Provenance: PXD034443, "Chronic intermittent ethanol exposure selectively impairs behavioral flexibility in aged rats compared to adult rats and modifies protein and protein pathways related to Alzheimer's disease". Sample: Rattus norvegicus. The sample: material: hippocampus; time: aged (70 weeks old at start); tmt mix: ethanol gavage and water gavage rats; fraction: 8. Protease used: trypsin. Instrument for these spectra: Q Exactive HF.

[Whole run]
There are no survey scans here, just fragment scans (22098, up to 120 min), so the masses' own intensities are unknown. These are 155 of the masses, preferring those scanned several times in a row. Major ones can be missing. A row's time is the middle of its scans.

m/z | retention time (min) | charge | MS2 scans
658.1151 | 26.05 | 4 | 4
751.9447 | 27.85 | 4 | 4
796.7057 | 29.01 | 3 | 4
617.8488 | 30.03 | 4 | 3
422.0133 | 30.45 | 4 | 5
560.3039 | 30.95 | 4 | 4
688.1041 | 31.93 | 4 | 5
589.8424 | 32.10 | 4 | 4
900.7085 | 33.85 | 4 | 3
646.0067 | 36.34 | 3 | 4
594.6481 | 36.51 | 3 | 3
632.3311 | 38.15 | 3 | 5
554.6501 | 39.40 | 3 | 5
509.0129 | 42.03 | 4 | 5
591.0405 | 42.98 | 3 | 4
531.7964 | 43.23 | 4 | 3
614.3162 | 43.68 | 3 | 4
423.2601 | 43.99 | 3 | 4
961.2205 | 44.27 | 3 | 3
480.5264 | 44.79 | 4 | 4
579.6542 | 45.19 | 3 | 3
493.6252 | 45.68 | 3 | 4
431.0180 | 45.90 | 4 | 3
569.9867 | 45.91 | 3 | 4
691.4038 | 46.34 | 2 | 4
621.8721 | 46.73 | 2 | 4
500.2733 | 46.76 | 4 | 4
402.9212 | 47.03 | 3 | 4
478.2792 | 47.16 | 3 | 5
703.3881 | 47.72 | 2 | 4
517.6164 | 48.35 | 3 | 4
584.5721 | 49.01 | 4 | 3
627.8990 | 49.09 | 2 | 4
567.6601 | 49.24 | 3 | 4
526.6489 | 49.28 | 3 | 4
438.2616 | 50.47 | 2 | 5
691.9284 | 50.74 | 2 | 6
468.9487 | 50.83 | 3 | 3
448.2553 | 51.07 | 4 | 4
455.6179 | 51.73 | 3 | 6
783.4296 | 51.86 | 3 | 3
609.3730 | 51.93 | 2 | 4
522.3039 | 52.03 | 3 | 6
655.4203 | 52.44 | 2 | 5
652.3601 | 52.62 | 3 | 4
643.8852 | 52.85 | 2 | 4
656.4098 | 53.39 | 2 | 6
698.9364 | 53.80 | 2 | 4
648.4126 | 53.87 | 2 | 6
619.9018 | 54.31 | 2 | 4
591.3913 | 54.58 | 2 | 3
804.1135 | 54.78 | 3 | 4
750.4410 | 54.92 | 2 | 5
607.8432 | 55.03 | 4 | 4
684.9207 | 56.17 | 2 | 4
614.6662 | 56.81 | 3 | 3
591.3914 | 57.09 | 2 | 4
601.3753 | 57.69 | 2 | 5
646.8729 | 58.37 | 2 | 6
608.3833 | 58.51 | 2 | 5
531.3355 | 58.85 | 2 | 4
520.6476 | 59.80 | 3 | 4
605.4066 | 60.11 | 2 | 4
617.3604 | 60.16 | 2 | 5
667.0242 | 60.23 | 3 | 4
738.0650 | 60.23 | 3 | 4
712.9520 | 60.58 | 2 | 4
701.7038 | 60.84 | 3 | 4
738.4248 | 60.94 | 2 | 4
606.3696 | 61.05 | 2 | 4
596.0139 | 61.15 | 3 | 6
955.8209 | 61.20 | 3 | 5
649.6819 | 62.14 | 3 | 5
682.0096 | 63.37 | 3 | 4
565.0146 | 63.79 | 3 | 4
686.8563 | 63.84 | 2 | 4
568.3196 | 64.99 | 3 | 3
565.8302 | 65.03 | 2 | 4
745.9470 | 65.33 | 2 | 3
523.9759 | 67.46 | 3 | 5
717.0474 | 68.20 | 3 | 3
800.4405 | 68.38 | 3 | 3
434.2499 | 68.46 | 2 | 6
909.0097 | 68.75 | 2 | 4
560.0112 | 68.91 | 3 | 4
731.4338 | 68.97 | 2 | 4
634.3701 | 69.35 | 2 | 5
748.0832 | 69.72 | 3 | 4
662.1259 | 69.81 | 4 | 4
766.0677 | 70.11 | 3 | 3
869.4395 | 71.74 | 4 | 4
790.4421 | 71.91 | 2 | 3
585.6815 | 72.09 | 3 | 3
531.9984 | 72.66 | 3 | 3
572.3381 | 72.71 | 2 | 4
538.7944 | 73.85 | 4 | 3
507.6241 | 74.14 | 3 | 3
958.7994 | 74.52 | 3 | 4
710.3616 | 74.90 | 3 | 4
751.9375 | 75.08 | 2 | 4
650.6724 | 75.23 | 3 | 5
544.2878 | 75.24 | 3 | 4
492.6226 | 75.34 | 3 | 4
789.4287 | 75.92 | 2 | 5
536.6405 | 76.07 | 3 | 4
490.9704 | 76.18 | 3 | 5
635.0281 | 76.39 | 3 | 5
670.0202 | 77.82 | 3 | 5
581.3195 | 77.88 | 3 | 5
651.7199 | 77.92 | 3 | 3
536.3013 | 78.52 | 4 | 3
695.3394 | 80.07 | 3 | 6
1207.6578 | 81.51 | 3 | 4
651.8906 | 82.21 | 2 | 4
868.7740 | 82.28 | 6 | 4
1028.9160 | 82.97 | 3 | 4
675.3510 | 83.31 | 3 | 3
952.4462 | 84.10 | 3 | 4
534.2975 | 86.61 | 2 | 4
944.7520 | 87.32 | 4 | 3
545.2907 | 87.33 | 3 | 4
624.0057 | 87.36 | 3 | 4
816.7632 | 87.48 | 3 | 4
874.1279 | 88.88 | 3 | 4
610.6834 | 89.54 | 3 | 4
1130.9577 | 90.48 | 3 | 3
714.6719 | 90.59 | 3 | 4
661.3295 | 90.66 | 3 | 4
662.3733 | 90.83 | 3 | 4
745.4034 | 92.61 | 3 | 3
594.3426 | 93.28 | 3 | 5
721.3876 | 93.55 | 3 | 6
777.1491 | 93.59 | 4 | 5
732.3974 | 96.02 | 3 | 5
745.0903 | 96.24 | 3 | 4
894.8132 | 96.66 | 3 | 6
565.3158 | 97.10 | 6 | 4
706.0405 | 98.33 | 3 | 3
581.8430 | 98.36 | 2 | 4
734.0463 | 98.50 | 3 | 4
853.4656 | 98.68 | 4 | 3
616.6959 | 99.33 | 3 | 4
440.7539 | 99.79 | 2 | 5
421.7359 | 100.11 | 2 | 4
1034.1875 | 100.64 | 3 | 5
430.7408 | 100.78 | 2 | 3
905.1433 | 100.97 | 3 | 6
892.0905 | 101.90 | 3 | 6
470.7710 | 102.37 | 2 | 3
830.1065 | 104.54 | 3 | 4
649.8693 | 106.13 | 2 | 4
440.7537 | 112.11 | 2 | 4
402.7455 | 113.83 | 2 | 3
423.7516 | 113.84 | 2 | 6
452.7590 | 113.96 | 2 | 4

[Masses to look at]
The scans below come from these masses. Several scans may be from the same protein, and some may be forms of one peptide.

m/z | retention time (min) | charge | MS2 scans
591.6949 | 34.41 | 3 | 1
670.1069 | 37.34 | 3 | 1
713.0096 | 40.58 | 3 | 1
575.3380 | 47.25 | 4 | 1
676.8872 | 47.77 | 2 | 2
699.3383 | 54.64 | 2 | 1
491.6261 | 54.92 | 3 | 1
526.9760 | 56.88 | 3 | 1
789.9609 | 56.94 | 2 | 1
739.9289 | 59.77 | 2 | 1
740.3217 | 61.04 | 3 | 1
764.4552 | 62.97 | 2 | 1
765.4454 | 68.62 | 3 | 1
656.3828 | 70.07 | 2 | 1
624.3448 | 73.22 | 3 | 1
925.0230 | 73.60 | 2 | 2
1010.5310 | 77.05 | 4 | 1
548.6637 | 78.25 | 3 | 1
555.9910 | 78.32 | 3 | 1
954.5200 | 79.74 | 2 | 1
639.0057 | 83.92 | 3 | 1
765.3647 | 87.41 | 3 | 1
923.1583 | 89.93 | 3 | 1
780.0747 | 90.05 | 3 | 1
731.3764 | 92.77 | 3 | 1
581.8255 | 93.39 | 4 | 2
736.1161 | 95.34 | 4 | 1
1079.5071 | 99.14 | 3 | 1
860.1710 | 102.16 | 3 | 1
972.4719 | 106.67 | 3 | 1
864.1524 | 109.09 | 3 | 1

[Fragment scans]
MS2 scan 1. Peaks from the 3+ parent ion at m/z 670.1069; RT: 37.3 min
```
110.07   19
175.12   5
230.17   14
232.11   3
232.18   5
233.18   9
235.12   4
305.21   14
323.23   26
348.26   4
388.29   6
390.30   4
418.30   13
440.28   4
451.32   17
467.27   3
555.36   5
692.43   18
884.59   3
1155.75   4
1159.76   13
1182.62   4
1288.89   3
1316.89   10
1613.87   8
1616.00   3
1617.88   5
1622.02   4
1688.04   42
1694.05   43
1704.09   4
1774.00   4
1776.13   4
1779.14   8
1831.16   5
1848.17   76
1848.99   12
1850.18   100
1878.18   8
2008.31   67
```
Top candidate: (tmtpro)-FK(tmtpro)K(tmtpro)PGSK(tmtpro)
How sure: probable
Protein: Polypyrimidine tract-binding protein 1 (Ptbp1, Q00438) (or a close relative)
Identified fragments:
* 305.21 = tag ion
* 451.32 = y_1
* 692.43 = y_4
* 884.59 = b_2
* 1288.89 = a_3
* 1316.89 = b_3
* 2008.31 = prec

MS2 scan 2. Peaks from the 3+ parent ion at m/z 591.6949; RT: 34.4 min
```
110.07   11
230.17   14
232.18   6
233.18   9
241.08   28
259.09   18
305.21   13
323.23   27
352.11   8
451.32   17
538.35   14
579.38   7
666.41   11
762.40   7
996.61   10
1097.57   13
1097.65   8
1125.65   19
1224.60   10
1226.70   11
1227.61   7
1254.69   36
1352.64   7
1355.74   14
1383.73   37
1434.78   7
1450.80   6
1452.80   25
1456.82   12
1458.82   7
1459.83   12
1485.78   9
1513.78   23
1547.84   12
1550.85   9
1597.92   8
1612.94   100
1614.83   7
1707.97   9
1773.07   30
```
Top candidate: (tmtpro)-LNDDK(tmtpro)QK(tmtpro)
How sure: probable
Protein: peptidylprolyl isomerase (Fkbp3, A0A8I6AGJ8)
Identified fragments:
* 305.21 = tag ion
* 451.32 = y_1
* 579.38 = y_2
* 762.40 = b_4
* 1773.07 = prec

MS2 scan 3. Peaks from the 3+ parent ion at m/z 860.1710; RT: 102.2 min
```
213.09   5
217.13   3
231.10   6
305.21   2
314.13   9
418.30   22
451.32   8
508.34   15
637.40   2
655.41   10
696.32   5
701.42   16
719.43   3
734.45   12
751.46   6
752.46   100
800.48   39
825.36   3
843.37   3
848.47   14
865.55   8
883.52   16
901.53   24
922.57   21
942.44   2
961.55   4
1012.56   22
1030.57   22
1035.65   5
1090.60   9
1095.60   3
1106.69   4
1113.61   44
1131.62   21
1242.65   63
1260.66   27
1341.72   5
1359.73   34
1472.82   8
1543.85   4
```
Top candidate: (tmtpro)-LPGEVTETEVIALGLPFGK(tmtpro)
How sure: confident
Protein: Polypyrimidine tract-binding protein 2 (Ptbp2, Q66H20)
Identified fragments:
* 213.09 = int TE-18
* 231.10 = int TE
* 305.21 = tag ion
* 418.30 = b_1
* 451.32 = y_1
* 508.34 = y_2
* 637.40 = y_3-18
* 655.41 = y_3
* 701.42 = b_4
* 734.45 = y_4-18
* 752.46 = y_4
* 800.48 = b_5
* 865.55 = y_5
* 883.52 = b_6-18
* 901.53 = b_6
* 922.57 = y_6
* 1012.56 = b_7-18
* 1030.57 = b_7
* 1035.65 = y_7
* 1106.69 = y_8
* 1113.61 = b_8-18
* 1131.62 = b_8
* 1242.65 = b_9-18
* 1260.66 = b_9
* 1341.72 = b_10-18
* 1359.73 = b_10
* 1472.82 = b_11
* 1543.85 = b_12

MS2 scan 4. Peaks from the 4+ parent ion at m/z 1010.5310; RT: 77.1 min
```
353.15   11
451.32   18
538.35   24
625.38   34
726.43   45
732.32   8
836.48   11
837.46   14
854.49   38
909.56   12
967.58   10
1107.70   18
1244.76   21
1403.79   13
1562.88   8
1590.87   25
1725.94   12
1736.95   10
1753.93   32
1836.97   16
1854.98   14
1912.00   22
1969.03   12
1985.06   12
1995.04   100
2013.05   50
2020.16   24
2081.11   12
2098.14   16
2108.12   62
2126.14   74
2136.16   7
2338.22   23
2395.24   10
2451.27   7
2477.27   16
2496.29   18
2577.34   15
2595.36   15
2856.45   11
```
Top candidate: (tmtpro)-K(tmtpro)GDVVHC(cam)WYTGTLPDGTVFDTNIQTSSK(tmtpro)
How sure: confident
Protein: peptidylprolyl isomerase (Fkbp3, A0A8I6AGJ8)
Identified fragments:
* 451.32 = y_1
* 538.35 = y_2
* 625.38 = y_3
* 726.43 = y_4
* 836.48 = y_5-18
* 837.46 = y_5-17
* 854.49 = y_5
* 909.56 = b_3
* 967.58 = y_6
* 1107.70 = b_5
* 1244.76 = b_6
* 1562.88 = a_8
* 1590.87 = b_8
* 1725.94 = a_9
* 1753.93 = b_9
* 1836.97 = b_10-18
* 1854.98 = b_10
* 1912.00 = b_11
* 1985.06 = a_12
* 1995.04 = b_12-18
* 2013.05 = b_12
* 2098.14 = a_13
* 2108.12 = b_13-18
* 2126.14 = b_13
* 2338.22 = b_15
* 2395.24 = b_16
* 2496.29 = b_17
* 2577.34 = b_18-18
* 2595.36 = b_18

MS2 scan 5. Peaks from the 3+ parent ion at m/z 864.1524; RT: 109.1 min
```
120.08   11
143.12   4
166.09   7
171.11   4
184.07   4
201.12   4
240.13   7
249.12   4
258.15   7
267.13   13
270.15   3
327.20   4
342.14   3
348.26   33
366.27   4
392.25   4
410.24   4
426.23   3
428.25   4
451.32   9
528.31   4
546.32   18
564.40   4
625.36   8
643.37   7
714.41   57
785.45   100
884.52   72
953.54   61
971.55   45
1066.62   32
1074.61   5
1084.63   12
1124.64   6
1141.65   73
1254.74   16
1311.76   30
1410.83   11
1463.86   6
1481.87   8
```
Top candidate: (tmtpro)-GPSPAAVSLGLGVAVVSSLVNGSTF
How sure: confident
Protein: NIPA magnesium transporter 1 (Nipa1, A0ABK0LT49)
Identified fragments:
* 120.08 = imm(F)
* 143.12 = int AV-28
* 166.09 = y_1
* 171.11 = int AV
* 201.12 = int SL
* 240.13 = int PAA
* 249.12 = y_2-18
* 258.15 = int AVS
* 267.13 = y_2
* 327.20 = int LVN
* 426.23 = int PAAVS
* 528.31 = b_3-18
* 546.32 = b_3
* 625.36 = b_4-18
* 643.37 = b_4
* 714.41 = b_5
* 785.45 = b_6
* 884.52 = b_7
* 953.54 = b_8-18
* 971.55 = b_8
* 1066.62 = b_9-18
* 1084.63 = b_9
* 1141.65 = b_10
* 1254.74 = b_11
* 1311.76 = b_12
* 1410.83 = b_13
* 1463.86 = b_14-18
* 1481.87 = b_14

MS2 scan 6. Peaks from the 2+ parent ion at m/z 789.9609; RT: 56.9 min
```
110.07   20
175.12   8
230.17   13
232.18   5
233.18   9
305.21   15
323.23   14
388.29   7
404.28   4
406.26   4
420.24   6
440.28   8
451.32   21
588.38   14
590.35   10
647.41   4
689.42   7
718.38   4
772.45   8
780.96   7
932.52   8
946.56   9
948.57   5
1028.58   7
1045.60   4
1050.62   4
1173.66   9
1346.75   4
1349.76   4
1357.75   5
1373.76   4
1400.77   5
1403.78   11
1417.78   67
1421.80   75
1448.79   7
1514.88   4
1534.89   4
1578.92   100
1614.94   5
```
Top candidate: (tmtpro)-TQLTISIQNTR
How sure: probable
Protein: Rho GTPase-activating protein 26 (Arhgap26, A0A8I6APL5)
Identified fragments:
* 175.12 = y_1
* 305.21 = tag ion
* 406.26 = b_1
* 647.41 = b_3
* 718.38 = y_6
* 932.52 = y_8
* 948.57 = b_6
* 1028.58 = y_9-17
* 1045.60 = y_9
* 1173.66 = y_10
* 1578.92 = prec

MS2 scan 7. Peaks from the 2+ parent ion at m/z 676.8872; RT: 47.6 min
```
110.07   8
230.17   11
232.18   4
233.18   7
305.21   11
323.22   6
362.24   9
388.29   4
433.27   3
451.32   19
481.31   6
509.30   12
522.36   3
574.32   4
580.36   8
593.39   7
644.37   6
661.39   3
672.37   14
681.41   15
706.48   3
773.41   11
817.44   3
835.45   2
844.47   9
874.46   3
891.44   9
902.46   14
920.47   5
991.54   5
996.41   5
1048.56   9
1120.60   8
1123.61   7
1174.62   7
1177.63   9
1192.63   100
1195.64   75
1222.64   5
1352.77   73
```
Top candidate: (tmtpro)-GPQGEEK(tmtpro)
How sure: probable
Protein: Protein-glutamine gamma-glutamyltransferase E (Tgm3, D4A5U3)
Identified fragments:
* 305.21 = tag ion
* 362.24 = b_1
* 451.32 = y_1
* 580.36 = y_2
* 644.37 = b_4
* 773.41 = b_5
* 874.46 = a_6
* 902.46 = b_6
* 991.54 = y_6
* 1352.77 = prec

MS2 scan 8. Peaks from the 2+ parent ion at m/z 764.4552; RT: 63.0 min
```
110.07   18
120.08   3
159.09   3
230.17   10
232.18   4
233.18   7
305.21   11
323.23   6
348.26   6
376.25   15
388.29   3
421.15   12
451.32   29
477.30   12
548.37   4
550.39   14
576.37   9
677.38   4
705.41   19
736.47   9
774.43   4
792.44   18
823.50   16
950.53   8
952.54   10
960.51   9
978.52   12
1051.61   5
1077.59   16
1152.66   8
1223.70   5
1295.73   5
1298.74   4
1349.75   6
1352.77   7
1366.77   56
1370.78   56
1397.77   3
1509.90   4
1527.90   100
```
Top candidate: (tmtpro)-ATVESWVK(tmtpro)
How sure: confident
Protein: phosphatidate phosphatase (Lpin2, A0A0G2JY62)
Identified fragments:
* 159.09 = imm(W)
* 305.21 = tag ion
* 348.26 = a_1
* 376.25 = b_1
* 451.32 = y_1
* 477.30 = b_2
* 548.37 = a_3
* 550.39 = y_2
* 576.37 = b_3
* 705.41 = b_4
* 736.47 = y_3
* 774.43 = b_5-18
* 792.44 = b_5
* 823.50 = y_4
* 950.53 = a_6
* 952.54 = y_5
* 960.51 = b_6-18
* 978.52 = b_6
* 1051.61 = y_6
* 1077.59 = b_7
* 1152.66 = y_7
* 1527.90 = prec

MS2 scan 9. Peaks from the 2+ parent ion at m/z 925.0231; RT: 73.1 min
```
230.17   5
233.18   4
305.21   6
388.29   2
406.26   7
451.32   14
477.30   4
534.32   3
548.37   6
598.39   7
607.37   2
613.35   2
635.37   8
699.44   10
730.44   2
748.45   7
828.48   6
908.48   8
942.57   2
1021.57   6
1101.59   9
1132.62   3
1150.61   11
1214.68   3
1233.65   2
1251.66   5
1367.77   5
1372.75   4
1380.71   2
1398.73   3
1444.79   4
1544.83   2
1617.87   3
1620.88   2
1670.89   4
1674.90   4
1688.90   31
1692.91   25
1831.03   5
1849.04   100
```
Top candidate: (tmtpro)-TAGTIC(cam)LETFK(tmtpro)
How sure: confident
Protein: G1 to S phase transition 2 (Gspt2, A0A096MJE3)
Identified fragments:
* 305.21 = tag ion
* 406.26 = b_1
* 451.32 = y_1
* 477.30 = b_2
* 534.32 = b_3
* 598.39 = y_2
* 607.37 = a_4
* 635.37 = b_4
* 699.44 = y_3
* 730.44 = b_5-18
* 748.45 = b_5
* 828.48 = y_4
* 908.48 = b_6
* 1021.57 = b_7
* 1101.59 = y_6
* 1150.61 = b_8
* 1214.68 = y_7
* 1233.65 = b_9-18
* 1251.66 = b_9
* 1372.75 = y_9
* 1380.71 = b_10-18
* 1398.73 = b_10
* 1849.04 = prec

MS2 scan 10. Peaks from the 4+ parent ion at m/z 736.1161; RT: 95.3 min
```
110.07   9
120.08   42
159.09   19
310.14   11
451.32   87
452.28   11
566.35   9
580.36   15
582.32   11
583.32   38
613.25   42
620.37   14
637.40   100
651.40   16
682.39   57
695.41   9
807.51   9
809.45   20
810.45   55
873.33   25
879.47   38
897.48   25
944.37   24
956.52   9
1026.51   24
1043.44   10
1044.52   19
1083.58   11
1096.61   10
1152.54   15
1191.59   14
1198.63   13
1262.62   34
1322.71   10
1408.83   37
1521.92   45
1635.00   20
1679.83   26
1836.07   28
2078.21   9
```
Top candidate: (tmtpro)-FMVQSM(ox)FAPPDTSDMEAVWK(tmtpro)
How sure: confident
Protein: Vesicle-associated membrane protein-associated protein B (Vapb, Q9Z269)
Identified fragments:
* 120.08 = imm(F)
* 159.09 = imm(W)
* 310.14 = int PPD
* 451.32 = y_1
* 452.28 = b_1
* 583.32 = b_2
* 613.25 = int PPDTSD
* 620.37 = y_2-17
* 637.40 = y_2
* 682.39 = b_3
* 807.51 = y_4
* 810.45 = b_4
* 879.47 = b_5-18
* 897.48 = b_5
* 1026.51 = b_6-18
* 1044.52 = b_6
* 1191.59 = b_7
* 1198.63 = b_8-64
* 1262.62 = b_8
* 1679.83 = y_12

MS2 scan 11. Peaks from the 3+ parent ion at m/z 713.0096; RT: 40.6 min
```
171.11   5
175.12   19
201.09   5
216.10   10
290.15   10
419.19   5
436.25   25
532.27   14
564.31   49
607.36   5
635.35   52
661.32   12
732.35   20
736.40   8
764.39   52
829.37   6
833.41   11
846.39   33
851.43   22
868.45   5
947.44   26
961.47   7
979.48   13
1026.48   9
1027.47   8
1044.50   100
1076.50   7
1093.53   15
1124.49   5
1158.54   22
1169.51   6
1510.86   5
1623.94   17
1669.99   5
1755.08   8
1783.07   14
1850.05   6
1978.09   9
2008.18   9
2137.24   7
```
Top candidate: (tmtpro)-MQAESQNPTNAELEDR
How sure: confident
Protein: Tankyrase 1 binding protein 1 (Tnks1bp1, D3ZF26)
Identified fragments:
* 175.12 = y_1
* 201.09 = int AE
* 216.10 = int SQ
* 290.15 = y_2
* 419.19 = y_3
* 436.25 = b_1
* 532.27 = y_4
* 564.31 = b_2
* 607.36 = a_3
* 635.35 = b_3
* 661.32 = y_5
* 732.35 = y_6
* 736.40 = a_4
* 764.39 = b_4
* 829.37 = y_7-17
* 833.41 = b_5-18
* 846.39 = y_7
* 851.43 = b_5
* 947.44 = y_8
* 961.47 = b_6-18
* 979.48 = b_6
* 1026.48 = y_9-18
* 1027.47 = y_9-17
* 1044.50 = y_9
* 1076.50 = b_7-17
* 1093.53 = b_7
* 1158.54 = y_10

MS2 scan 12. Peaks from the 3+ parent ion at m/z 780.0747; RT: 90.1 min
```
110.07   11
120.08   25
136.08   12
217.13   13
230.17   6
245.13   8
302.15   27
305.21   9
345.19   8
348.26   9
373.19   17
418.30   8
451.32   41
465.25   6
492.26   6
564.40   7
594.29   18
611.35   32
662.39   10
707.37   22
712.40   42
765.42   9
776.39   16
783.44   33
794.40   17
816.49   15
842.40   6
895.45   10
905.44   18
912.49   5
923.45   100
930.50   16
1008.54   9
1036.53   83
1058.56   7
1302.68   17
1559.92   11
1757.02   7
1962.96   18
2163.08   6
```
Top candidate: (tmtpro)-C(cam)ELSEIPFGAFATC(cam)K(tmtpro)
How sure: confident
Protein: E3 ubiquitin-protein ligase LRSAM1 (Lrsam1, A0A8I6AEY5)
Identified fragments:
* 120.08 = imm(F)
* 217.13 = int PF-28
* 245.13 = int PF
* 302.15 = int PFG
* 305.21 = tag ion
* 373.19 = int PFGA
* 451.32 = y_1
* 465.25 = b_1
* 594.29 = b_2
* 611.35 = y_2
* 707.37 = b_3
* 712.40 = y_3
* 765.42 = y_4-18
* 776.39 = b_4-18
* 783.44 = y_4
* 794.40 = b_4
* 895.45 = a_5
* 905.44 = b_5-18
* 912.49 = y_5-18
* 923.45 = b_5
* 930.50 = y_5
* 1008.54 = a_6
* 1036.53 = b_6
* 1058.56 = y_7
* 1302.68 = y_9

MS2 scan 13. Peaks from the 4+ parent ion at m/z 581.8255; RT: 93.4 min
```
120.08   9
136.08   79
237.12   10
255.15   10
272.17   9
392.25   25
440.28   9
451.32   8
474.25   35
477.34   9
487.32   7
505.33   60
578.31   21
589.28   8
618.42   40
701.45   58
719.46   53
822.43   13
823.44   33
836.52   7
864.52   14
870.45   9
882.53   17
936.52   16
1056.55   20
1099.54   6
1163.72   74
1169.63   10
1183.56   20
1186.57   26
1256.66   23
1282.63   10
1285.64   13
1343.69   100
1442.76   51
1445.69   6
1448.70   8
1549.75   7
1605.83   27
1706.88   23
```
Top candidate: no confident match

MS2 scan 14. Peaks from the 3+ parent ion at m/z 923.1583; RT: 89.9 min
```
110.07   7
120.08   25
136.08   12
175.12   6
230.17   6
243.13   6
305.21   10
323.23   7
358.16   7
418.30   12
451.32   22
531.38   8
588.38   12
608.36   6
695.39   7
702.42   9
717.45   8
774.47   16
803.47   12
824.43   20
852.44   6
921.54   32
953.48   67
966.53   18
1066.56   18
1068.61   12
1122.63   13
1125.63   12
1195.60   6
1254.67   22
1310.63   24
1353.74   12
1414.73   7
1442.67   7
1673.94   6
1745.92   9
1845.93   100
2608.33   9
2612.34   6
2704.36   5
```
Top candidate: (tmtpro)-ILGEGFFGEVYEGVYTNHK(tmtpro)
How sure: confident
Protein: Protein-tyrosine kinase 2-beta (Ptk2b, P70600)
Identified fragments:
* 110.07 = imm(H)
* 120.08 = imm(F)
* 136.08 = imm(Y)
* 305.21 = tag ion
* 418.30 = b_1
* 451.32 = y_1
* 531.38 = b_2
* 588.38 = y_2
* 702.42 = y_3
* 717.45 = b_4
* 774.47 = b_5
* 803.47 = y_4
* 921.54 = b_6
* 966.53 = y_5
* 1068.61 = b_7
* 1122.63 = y_7
* 1125.63 = b_8
* 1254.67 = b_9
* 1353.74 = b_10
* 1414.73 = y_9

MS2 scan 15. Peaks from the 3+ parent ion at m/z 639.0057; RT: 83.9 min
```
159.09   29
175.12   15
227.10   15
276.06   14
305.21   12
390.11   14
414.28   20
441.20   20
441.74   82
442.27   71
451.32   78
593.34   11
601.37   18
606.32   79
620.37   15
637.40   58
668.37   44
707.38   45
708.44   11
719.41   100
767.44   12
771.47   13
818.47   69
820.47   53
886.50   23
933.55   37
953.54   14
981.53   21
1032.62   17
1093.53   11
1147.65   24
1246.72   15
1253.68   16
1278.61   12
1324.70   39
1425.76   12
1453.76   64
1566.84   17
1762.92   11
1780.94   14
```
Top candidate: (tmtpro)-WDLVC(cam)DNAWK(tmtpro)
How sure: confident
Protein: Solute carrier family 22 member 23 (Slc22a23, Q9QZG1)
Identified fragments:
* 159.09 = imm(W)
* 305.21 = tag ion
* 390.11 = int C(cam)DN
* 451.32 = y_1
* 606.32 = b_2
* 620.37 = y_2-17
* 637.40 = y_2
* 708.44 = y_3
* 719.41 = b_3
* 818.47 = b_4
* 1093.53 = b_6
* 1278.61 = b_8
Further peaks fit a co-eluting peptide: (tmtpro)-HPEVDVLINFASLR (3+), giving y_1 175.12, y_5 593.34, b_3 668.37, y_6 707.38, b_4 767.44, y_7 820.47, y_8 933.55, b_6 981.53, y_9 1032.62, y_10 1147.65, y_11 1246.72

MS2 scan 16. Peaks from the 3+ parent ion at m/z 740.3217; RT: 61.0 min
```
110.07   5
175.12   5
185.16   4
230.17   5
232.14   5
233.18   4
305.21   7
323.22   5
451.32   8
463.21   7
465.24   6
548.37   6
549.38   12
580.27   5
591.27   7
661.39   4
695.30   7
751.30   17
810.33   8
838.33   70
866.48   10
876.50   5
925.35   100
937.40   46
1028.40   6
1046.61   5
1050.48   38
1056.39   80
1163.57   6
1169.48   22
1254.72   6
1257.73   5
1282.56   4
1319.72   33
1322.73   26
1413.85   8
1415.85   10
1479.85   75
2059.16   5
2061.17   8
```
Top candidate: (tmtpro)-C(cam)DDDDMILVSC(cam)QC(cam)AGR
How sure: confident
Protein: Nuclear receptor interacting protein 3 (Nrip3, D4A2K5)
Identified fragments:
* 175.12 = y_1
* 232.14 = y_2
* 305.21 = tag ion
* 463.21 = y_4
* 465.24 = b_1
* 580.27 = b_2
* 591.27 = y_5
* 695.30 = b_3
* 751.30 = y_6
* 810.33 = b_4
* 838.33 = y_7
* 925.35 = b_5
* 937.40 = y_8
* 1028.40 = a_6
* 1050.48 = y_9
* 1056.39 = b_6
* 1163.57 = y_10
* 1169.48 = b_7
* 1282.56 = b_8

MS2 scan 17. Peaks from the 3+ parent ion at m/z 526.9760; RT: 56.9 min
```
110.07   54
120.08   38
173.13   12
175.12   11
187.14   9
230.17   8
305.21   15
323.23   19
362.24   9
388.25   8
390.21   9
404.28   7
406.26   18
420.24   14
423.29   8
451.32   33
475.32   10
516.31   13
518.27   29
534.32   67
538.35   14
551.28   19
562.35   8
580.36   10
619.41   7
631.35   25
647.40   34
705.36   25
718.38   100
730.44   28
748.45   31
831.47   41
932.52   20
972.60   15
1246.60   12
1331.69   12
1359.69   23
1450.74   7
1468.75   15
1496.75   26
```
Same neutral mass as scan 6, in a different charge state and at about the same time. Recurring here: scan 6's b_1, b_3, y_1, y_6 and y_8.
Top candidate: (tmtpro)-TQLTISIQNTR
How sure: confident
Protein: Rho GTPase-activating protein 26 (Arhgap26, A0A8I6APL5)
Identified fragments:
* 175.12 = y_1
* 305.21 = tag ion
* 390.21 = y_3
* 406.26 = b_1
* 516.31 = b_2-18
* 518.27 = y_4
* 534.32 = b_2
* 619.41 = a_3
* 631.35 = y_5
* 647.40 = b_3
* 718.38 = y_6
* 730.44 = b_4-18
* 748.45 = b_4
* 831.47 = y_7
* 932.52 = y_8

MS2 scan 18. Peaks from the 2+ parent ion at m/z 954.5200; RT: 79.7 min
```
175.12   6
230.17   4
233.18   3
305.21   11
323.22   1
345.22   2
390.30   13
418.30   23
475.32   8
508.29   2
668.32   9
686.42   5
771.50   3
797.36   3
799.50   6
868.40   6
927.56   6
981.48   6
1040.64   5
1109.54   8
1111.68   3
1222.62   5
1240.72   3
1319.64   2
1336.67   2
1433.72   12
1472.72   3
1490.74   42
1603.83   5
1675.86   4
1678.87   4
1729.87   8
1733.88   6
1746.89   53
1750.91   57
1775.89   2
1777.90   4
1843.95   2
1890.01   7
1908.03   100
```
Top candidate: (tmtpro)-IGPNIQLAEC(cam)YGLR
How sure: confident
Protein: Protein-tyrosine kinase 2-beta (Ptk2b, P70600)
Identified fragments:
* 175.12 = y_1
* 305.21 = tag ion
* 345.22 = y_3
* 390.30 = a_1
* 418.30 = b_1
* 475.32 = b_2
* 508.29 = y_4
* 668.32 = y_5
* 686.42 = b_4
* 771.50 = a_5
* 797.36 = y_6
* 799.50 = b_5
* 868.40 = y_7
* 927.56 = b_6
* 981.48 = y_8
* 1040.64 = b_7
* 1109.54 = y_9
* 1111.68 = b_8
* 1222.62 = y_10
* 1240.72 = b_9
* 1319.64 = y_11-17
* 1336.67 = y_11
* 1433.72 = y_12
* 1490.74 = y_13
* 1908.03 = prec

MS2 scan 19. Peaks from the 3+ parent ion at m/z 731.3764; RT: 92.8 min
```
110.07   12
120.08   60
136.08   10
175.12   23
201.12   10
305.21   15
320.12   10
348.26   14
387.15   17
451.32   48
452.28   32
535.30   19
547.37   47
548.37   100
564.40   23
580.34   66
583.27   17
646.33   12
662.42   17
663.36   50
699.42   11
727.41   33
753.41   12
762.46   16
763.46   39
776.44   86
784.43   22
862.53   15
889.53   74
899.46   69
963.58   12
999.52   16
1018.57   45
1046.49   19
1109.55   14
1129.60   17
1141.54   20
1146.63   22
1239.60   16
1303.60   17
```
Top candidate: (tmtpro)-FQFGDM(ox)QEIIQNFVR
How sure: confident
Protein: Protein NDRG2 (Ndrg2, Q8VBU2)
Identified fragments:
* 120.08 = imm(F)
* 175.12 = y_1
* 305.21 = tag ion
* 320.12 = int FGD
* 452.28 = b_1
* 535.30 = y_4
* 580.34 = b_2
* 646.33 = y_5-17
* 663.36 = y_5
* 699.42 = a_3
* 727.41 = b_3
* 776.44 = y_6
* 784.43 = b_4
* 889.53 = y_7
* 899.46 = b_5
* 1018.57 = y_8
* 1046.49 = b_6
* 1129.60 = y_9-17
* 1146.63 = y_9
* 1239.60 = b_8-64
* 1303.60 = b_8

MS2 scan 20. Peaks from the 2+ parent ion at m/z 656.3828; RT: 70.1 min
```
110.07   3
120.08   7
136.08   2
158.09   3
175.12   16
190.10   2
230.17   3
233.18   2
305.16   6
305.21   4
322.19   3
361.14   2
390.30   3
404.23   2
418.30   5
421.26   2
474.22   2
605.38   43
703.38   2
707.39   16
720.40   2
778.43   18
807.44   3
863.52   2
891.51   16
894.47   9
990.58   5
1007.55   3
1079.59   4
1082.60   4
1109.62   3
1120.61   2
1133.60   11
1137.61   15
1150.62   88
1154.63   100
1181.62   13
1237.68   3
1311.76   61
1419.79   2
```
Top candidate: (tmtpro)-LSSDALVFR
How sure: confident
Protein: Ufm1-specific protease 2 (Ufsp2, Q5XIB4)
Identified fragments:
* 120.08 = imm(F)
* 158.09 = y_1-17
* 175.12 = y_1
* 305.16 = y_2-17
* 305.21 = tag ion
* 322.19 = y_2
* 361.14 = int SSDA
* 390.30 = a_1
* 418.30 = b_1
* 421.26 = y_3
* 605.38 = y_5
* 703.38 = y_6-17
* 707.39 = b_4
* 720.40 = y_6
* 778.43 = b_5
* 807.44 = y_7
* 863.52 = a_6
* 891.51 = b_6
* 894.47 = y_8
* 990.58 = b_7
* 1311.76 = prec

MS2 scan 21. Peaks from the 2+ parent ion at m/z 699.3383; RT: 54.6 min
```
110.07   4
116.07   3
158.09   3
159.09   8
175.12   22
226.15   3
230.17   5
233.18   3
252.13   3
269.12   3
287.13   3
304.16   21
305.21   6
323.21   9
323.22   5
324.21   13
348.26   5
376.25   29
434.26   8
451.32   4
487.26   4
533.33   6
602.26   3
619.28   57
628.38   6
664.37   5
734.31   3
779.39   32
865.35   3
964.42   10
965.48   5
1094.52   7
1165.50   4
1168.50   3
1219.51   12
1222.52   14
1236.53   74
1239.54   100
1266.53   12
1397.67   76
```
Top candidate: (tmtpro)-EVMDWEER
How sure: confident
Protein: Mitogen-activated protein kinase 9 (Mapk9, P49186)
Identified fragments:
* 158.09 = y_1-17
* 159.09 = imm(W)
* 175.12 = y_1
* 287.13 = y_2-17
* 304.16 = y_2
* 305.21 = tag ion
* 434.26 = b_1
* 533.33 = b_2
* 602.26 = y_4-17
* 619.28 = y_4
* 664.37 = b_3
* 734.31 = y_5
* 779.39 = b_4
* 865.35 = y_6
* 964.42 = y_7
* 965.48 = b_5
* 1094.52 = b_6
* 1397.67 = prec

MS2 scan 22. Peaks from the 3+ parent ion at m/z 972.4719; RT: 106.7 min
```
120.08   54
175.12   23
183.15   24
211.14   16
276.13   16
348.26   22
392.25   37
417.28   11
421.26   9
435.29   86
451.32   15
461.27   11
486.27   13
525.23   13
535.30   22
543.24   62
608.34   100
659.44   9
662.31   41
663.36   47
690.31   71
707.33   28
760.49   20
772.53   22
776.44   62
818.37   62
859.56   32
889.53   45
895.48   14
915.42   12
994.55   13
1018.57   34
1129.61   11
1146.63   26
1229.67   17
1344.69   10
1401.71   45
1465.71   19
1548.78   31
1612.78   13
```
Relative to scan 19, this peptide measures about 723.29 Da heavier. The peaks in common include that scan's y_1, y_4, y_5, y_6, y_7, y_8 and y_9.
Top candidate: (tmtpro)-SC(triox)FQPLFQFGDM(ox)QEIIQNFVR
How sure: probable
Protein: Protein NDRG2 (Ndrg2, Q8VBU2)
Identified fragments:
* 120.08 = imm(F)
* 175.12 = y_1
* 183.15 = int PL-28
* 211.14 = int PL
* 276.13 = int FQ
* 392.25 = b_1
* 421.26 = y_3
* 486.27 = int FQPL
* 525.23 = b_2-18
* 535.30 = y_4
* 543.24 = b_2
* 662.31 = a_3
* 663.36 = y_5
* 690.31 = b_3
* 776.44 = y_6
* 818.37 = b_4
* 889.53 = y_7
* 915.42 = b_5
* 1018.57 = y_8
* 1129.61 = y_9-17
* 1146.63 = y_9
* 1229.67 = y_10-64
* 1344.69 = y_11-64
* 1401.71 = y_12-64
* 1465.71 = y_12
* 1548.78 = y_13-64
* 1612.78 = y_13

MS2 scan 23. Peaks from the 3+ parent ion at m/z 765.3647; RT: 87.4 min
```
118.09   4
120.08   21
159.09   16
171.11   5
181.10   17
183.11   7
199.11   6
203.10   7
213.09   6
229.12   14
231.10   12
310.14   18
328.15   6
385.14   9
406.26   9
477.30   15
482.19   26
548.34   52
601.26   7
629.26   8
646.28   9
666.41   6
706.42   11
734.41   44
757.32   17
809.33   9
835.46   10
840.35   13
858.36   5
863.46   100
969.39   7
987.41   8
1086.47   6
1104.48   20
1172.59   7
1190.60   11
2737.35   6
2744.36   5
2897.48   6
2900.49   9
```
Top candidate: (tmtpro)-TAAWEPTEPPDGDFQTEV
How sure: probable
Protein: Adhesion G protein-coupled receptor B2 (Adgrb2, D3ZN99)
Identified fragments:
* 118.09 = y_1
* 120.08 = imm(F)
* 159.09 = imm(W)
* 171.11 = int PT-28
* 181.10 = int PT-18
* 199.11 = int PT
* 203.10 = int TE-28
* 213.09 = int PD
* 229.12 = y_2-18
* 231.10 = int TE
* 310.14 = int PPD
* 328.15 = int EPT
* 385.14 = int PDGD
* 406.26 = b_1
* 477.30 = b_2
* 482.19 = int PPDGD
* 548.34 = b_3
* 629.26 = int PPDGDF
* 706.42 = a_4
* 734.41 = b_4
* 835.46 = a_5
* 863.46 = b_5
* 1086.47 = y_10-18
* 1104.48 = y_10
* 1172.59 = b_8-18
* 1190.60 = b_8

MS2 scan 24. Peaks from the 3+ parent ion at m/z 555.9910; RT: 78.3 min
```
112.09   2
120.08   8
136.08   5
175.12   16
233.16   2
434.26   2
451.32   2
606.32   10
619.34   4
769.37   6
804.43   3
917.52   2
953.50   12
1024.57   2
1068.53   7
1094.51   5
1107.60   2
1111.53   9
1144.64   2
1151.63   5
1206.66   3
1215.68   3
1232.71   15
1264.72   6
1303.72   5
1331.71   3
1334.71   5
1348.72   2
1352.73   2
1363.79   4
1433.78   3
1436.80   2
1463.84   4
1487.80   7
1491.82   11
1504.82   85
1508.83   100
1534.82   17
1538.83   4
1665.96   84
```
Top candidate: not identified

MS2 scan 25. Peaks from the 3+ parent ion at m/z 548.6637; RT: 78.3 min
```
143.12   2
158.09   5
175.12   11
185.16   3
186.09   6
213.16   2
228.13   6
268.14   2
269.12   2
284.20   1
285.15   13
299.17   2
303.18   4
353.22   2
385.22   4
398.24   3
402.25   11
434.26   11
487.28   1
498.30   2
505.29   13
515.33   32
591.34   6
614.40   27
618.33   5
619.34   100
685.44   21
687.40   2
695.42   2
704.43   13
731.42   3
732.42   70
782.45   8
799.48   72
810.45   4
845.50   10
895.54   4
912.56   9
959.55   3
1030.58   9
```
Top candidate: (tmtpro)-EANLLNAVIVQR
How sure: confident
Protein: NSFL1 cofactor p47 (Nsfl1c, O35987)
Identified fragments:
* 158.09 = y_1-17
* 175.12 = y_1
* 185.16 = int VI-28
* 186.09 = int AN
* 213.16 = int VI
* 228.13 = int NL
* 284.20 = int AVI
* 299.17 = int ANL
* 303.18 = y_2
* 385.22 = y_3-17
* 398.24 = int LNAV
* 402.25 = y_3
* 434.26 = b_1
* 487.28 = b_2-18
* 498.30 = y_4-17
* 505.29 = b_2
* 515.33 = y_4
* 591.34 = a_3
* 614.40 = y_5
* 619.34 = b_3
* 685.44 = y_6
* 704.43 = a_4
* 732.42 = b_4
* 782.45 = y_7-17
* 799.48 = y_7
* 845.50 = b_5
* 895.54 = y_8-17
* 912.56 = y_8
* 959.55 = b_6
* 1030.58 = b_7

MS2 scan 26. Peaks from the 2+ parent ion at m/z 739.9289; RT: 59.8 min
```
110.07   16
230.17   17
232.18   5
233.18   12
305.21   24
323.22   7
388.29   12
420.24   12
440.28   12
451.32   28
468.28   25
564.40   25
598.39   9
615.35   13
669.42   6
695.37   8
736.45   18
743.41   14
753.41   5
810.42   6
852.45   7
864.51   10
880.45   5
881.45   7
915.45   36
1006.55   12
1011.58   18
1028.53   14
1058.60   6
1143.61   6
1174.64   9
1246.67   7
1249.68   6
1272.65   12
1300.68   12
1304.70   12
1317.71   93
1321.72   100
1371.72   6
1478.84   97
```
Top candidate: (tmtpro)-YFQGDLK(tmtpro)
How sure: confident
Protein: Protein-serine/threonine kinase (Pdk3, A6IPZ9)
Identified fragments:
* 305.21 = tag ion
* 440.28 = a_1
* 451.32 = y_1
* 468.28 = b_1
* 564.40 = y_2
* 615.35 = b_2
* 736.45 = y_4
* 743.41 = b_3
* 864.51 = y_5
* 915.45 = b_5
* 1011.58 = y_6
* 1028.53 = b_6
* 1478.84 = prec

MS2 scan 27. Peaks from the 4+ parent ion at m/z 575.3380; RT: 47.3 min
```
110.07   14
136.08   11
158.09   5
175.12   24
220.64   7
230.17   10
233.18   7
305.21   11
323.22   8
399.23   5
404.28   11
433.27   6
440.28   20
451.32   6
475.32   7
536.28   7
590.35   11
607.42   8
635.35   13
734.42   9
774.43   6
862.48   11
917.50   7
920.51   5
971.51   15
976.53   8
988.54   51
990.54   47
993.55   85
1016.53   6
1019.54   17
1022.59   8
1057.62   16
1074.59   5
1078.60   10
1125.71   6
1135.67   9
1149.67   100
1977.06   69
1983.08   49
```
Top candidate: no confident match

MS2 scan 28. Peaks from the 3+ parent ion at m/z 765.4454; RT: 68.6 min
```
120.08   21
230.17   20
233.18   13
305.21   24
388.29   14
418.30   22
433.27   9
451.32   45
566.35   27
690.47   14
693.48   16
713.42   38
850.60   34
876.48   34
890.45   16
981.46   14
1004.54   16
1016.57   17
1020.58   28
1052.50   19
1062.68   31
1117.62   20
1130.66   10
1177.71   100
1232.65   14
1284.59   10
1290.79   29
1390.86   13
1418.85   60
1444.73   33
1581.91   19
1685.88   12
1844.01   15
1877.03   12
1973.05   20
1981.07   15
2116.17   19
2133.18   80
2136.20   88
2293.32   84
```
Top candidate: (tmtpro)-LK(tmtpro)PDDIQYFDK(tmtpro)
How sure: confident
Protein: Splicing factor 3B subunit 1 (Sf3b1, G3V7T6)
Identified fragments:
* 120.08 = imm(F)
* 305.21 = tag ion
* 418.30 = b_1
* 451.32 = y_1
* 566.35 = y_2
* 713.42 = y_3
* 850.60 = b_2
* 876.48 = y_4
* 1004.54 = y_5
* 1062.68 = b_4
* 1117.62 = y_6
* 1177.71 = b_5
* 1232.65 = y_7
* 1290.79 = b_6
* 1390.86 = a_7
* 1418.85 = b_7
* 1444.73 = y_9
* 1581.91 = b_8
* 1844.01 = b_10
* 1877.03 = y_10

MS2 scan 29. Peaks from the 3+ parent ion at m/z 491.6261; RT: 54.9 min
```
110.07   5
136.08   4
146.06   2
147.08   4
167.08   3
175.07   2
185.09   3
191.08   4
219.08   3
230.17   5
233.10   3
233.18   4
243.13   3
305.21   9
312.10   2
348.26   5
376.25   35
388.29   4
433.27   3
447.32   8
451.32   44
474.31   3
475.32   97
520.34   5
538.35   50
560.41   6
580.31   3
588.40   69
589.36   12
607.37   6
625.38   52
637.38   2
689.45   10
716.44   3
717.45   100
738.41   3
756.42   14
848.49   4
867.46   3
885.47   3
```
Top candidate: (tmtpro)-AVIEMSSK(tmtpro)
How sure: confident
Protein: Focal adhesion kinase 1 (Ptk2, O35346)
Identified fragments:
* 147.08 = int SS-28
* 175.07 = int SS
* 191.08 = int MS-28
* 219.08 = int MS
* 243.13 = int IE
* 305.21 = tag ion
* 348.26 = a_1
* 376.25 = b_1
* 447.32 = a_2
* 451.32 = y_1
* 475.32 = b_2
* 520.34 = y_2-18
* 538.35 = y_2
* 560.41 = a_3
* 588.40 = b_3
* 607.37 = y_3-18
* 625.38 = y_3
* 689.45 = a_4
* 717.45 = b_4
* 738.41 = y_4-18
* 756.42 = y_4
* 848.49 = b_5
* 867.46 = y_5-18
* 885.47 = y_5

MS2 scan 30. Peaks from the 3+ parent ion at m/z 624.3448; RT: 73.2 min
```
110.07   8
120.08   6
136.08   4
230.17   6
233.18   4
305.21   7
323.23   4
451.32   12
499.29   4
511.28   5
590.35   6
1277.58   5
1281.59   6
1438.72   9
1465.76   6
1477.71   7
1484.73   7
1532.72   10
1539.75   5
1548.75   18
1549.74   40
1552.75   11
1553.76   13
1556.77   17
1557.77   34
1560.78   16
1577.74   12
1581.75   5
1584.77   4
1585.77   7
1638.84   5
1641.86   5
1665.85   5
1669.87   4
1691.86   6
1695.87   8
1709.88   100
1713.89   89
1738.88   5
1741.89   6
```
Top candidate: (tmtpro)-TAGTIC(cam)LETFK(tmtpro) and a sodium ion in place of a proton (+21.982 Da), position not fixed by the fragments
How sure: unlikely
Protein: G1 to S phase transition 2 (Gspt2, A0A096MJE3), if the peptide is right
Identified fragments:
* 120.08 = imm(F)
* 305.21 = tag ion
* 451.32 = y_1
* 1465.76 = y_10

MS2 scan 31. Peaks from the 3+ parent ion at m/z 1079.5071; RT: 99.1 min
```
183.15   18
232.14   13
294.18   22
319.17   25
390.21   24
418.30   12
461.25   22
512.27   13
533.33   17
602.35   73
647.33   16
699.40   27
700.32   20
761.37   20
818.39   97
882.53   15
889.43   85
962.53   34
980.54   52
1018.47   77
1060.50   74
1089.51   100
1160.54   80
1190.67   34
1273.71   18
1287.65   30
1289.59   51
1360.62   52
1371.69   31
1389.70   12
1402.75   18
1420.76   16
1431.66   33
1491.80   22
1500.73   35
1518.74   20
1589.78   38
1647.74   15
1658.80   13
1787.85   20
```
Top candidate: (tmtpro)-LDS(ph)PPPSPITEASEAAEAAEAGNWAASGR
How sure: confident
Protein: Tankyrase 1 binding protein 1 (Tnks1bp1, D3ZF26)
Identified fragments:
* 232.14 = y_2
* 319.17 = y_3
* 390.21 = y_4
* 418.30 = b_1
* 461.25 = y_5
* 512.27 = int PITEA
* 533.33 = b_2
* 602.35 = b_3-98
* 647.33 = y_6
* 699.40 = b_4-98
* 700.32 = b_3
* 761.37 = y_7
* 818.39 = y_8
* 889.43 = y_9
* 980.54 = b_7-98
* 1018.47 = y_10
* 1060.50 = b_7-18
* 1089.51 = y_11
* 1160.54 = y_12
* 1190.67 = b_9-98
* 1289.59 = y_13
* 1360.62 = y_14
* 1371.69 = b_10-18
* 1389.70 = b_10
* 1420.76 = b_11-98
* 1431.66 = y_15
* 1491.80 = b_12-98
* 1500.73 = b_11-18
* 1518.74 = b_11
* 1589.78 = b_12
* 1647.74 = y_17
* 1658.80 = b_13-18
* 1787.85 = b_14-18

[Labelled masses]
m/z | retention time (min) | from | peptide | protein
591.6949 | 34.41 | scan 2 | (tmtpro)-LNDDK(tmtpro)QK(tmtpro) | Fkbp3
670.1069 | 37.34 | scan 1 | (tmtpro)-FK(tmtpro)K(tmtpro)PGSK(tmtpro) | Ptbp1 (or a close relative)
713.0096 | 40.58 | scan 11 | (tmtpro)-MQAESQNPTNAELEDR | Tnks1bp1
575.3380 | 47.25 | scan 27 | unknown | -
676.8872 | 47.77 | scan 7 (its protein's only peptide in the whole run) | (tmtpro)-GPQGEEK(tmtpro) | Tgm3 (rests on one peptide)
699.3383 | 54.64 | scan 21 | (tmtpro)-EVMDWEER | Mapk9
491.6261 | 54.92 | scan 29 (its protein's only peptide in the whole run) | (tmtpro)-AVIEMSSK(tmtpro) | Ptk2 (rests on one peptide)
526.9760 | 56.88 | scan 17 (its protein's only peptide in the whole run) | (tmtpro)-TQLTISIQNTR | Arhgap26 (rests on one peptide)
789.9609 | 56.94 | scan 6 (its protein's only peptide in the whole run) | (tmtpro)-TQLTISIQNTR | Arhgap26 (rests on one peptide)
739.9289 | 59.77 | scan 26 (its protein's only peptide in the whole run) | (tmtpro)-YFQGDLK(tmtpro) | Pdk3 (rests on one peptide)
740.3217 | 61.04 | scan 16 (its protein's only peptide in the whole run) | (tmtpro)-C(cam)DDDDMILVSC(cam)QC(cam)AGR | Nrip3 (rests on one peptide)
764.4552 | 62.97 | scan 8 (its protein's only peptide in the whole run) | (tmtpro)-ATVESWVK(tmtpro) | Lpin2 (rests on one peptide)
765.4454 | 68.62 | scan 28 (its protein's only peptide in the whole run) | (tmtpro)-LK(tmtpro)PDDIQYFDK(tmtpro) | Sf3b1 (rests on one peptide)
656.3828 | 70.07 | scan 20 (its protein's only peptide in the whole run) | (tmtpro)-LSSDALVFR | Ufsp2 (rests on one peptide)
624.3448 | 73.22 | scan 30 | (tmtpro)-TAGTIC(cam)LETFK(tmtpro) with a sodium ion in place of a proton (+21.982 Da) (unlocalised) (only a guess) | Gspt2, if the peptide is right
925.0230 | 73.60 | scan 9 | (tmtpro)-TAGTIC(cam)LETFK(tmtpro) | Gspt2
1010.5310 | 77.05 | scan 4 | (tmtpro)-K(tmtpro)GDVVHC(cam)WYTGTLPDGTVFDTNIQTSSK(tmtpro) | Fkbp3
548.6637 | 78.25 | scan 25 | (tmtpro)-EANLLNAVIVQR | Nsfl1c
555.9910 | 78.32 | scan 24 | unknown | -
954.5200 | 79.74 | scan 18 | (tmtpro)-IGPNIQLAEC(cam)YGLR | Ptk2b
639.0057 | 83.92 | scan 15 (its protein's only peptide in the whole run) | (tmtpro)-WDLVC(cam)DNAWK(tmtpro) | Slc22a23 (rests on one peptide)
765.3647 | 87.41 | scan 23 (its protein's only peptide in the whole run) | (tmtpro)-TAAWEPTEPPDGDFQTEV | Adgrb2 (rests on one peptide)
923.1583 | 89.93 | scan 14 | (tmtpro)-ILGEGFFGEVYEGVYTNHK(tmtpro) | Ptk2b
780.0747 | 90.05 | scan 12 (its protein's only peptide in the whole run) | (tmtpro)-C(cam)ELSEIPFGAFATC(cam)K(tmtpro) | Lrsam1 (rests on one peptide)
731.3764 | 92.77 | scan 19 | (tmtpro)-FQFGDM(ox)QEIIQNFVR | Ndrg2
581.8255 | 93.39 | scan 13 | unknown | -
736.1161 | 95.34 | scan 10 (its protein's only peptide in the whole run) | (tmtpro)-FMVQSM(ox)FAPPDTSDMEAVWK(tmtpro) | Vapb (rests on one peptide)
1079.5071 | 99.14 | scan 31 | (tmtpro)-LDS(ph)PPPSPITEASEAAEAAEAGNWAASGR | Tnks1bp1
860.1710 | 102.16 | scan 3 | (tmtpro)-LPGEVTETEVIALGLPFGK(tmtpro) | Ptbp2
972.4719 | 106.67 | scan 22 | (tmtpro)-SC(triox)FQPLFQFGDM(ox)QEIIQNFVR | Ndrg2
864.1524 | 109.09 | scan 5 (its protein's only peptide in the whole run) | (tmtpro)-GPSPAAVSLGLGVAVVSSLVNGSTF | Nipa1 (rests on one peptide)

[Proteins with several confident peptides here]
- Scans 2 and 4: 2 peptides of peptidylprolyl isomerase (Fkbp3, A0A8I6AGJ8). These scans cover residues 90-96 and 127-154 of its 251 residues.
- Scans 11 and 31: 2 peptides of Tankyrase 1 binding protein 1 (Tnks1bp1, D3ZF26). These scans cover residues 488-516 and 1051-1066 of its 1705 residues.
- Scans 14 and 18: 2 peptides of Protein-tyrosine kinase 2-beta (Ptk2b, P70600). These scans cover residues 80-93 and 430-448 of its 1009 residues.
- Scans 19 and 22: 2 peptides of Protein NDRG2 (Ndrg2, Q8VBU2). These scans cover residues 77-97 of its 371 residues.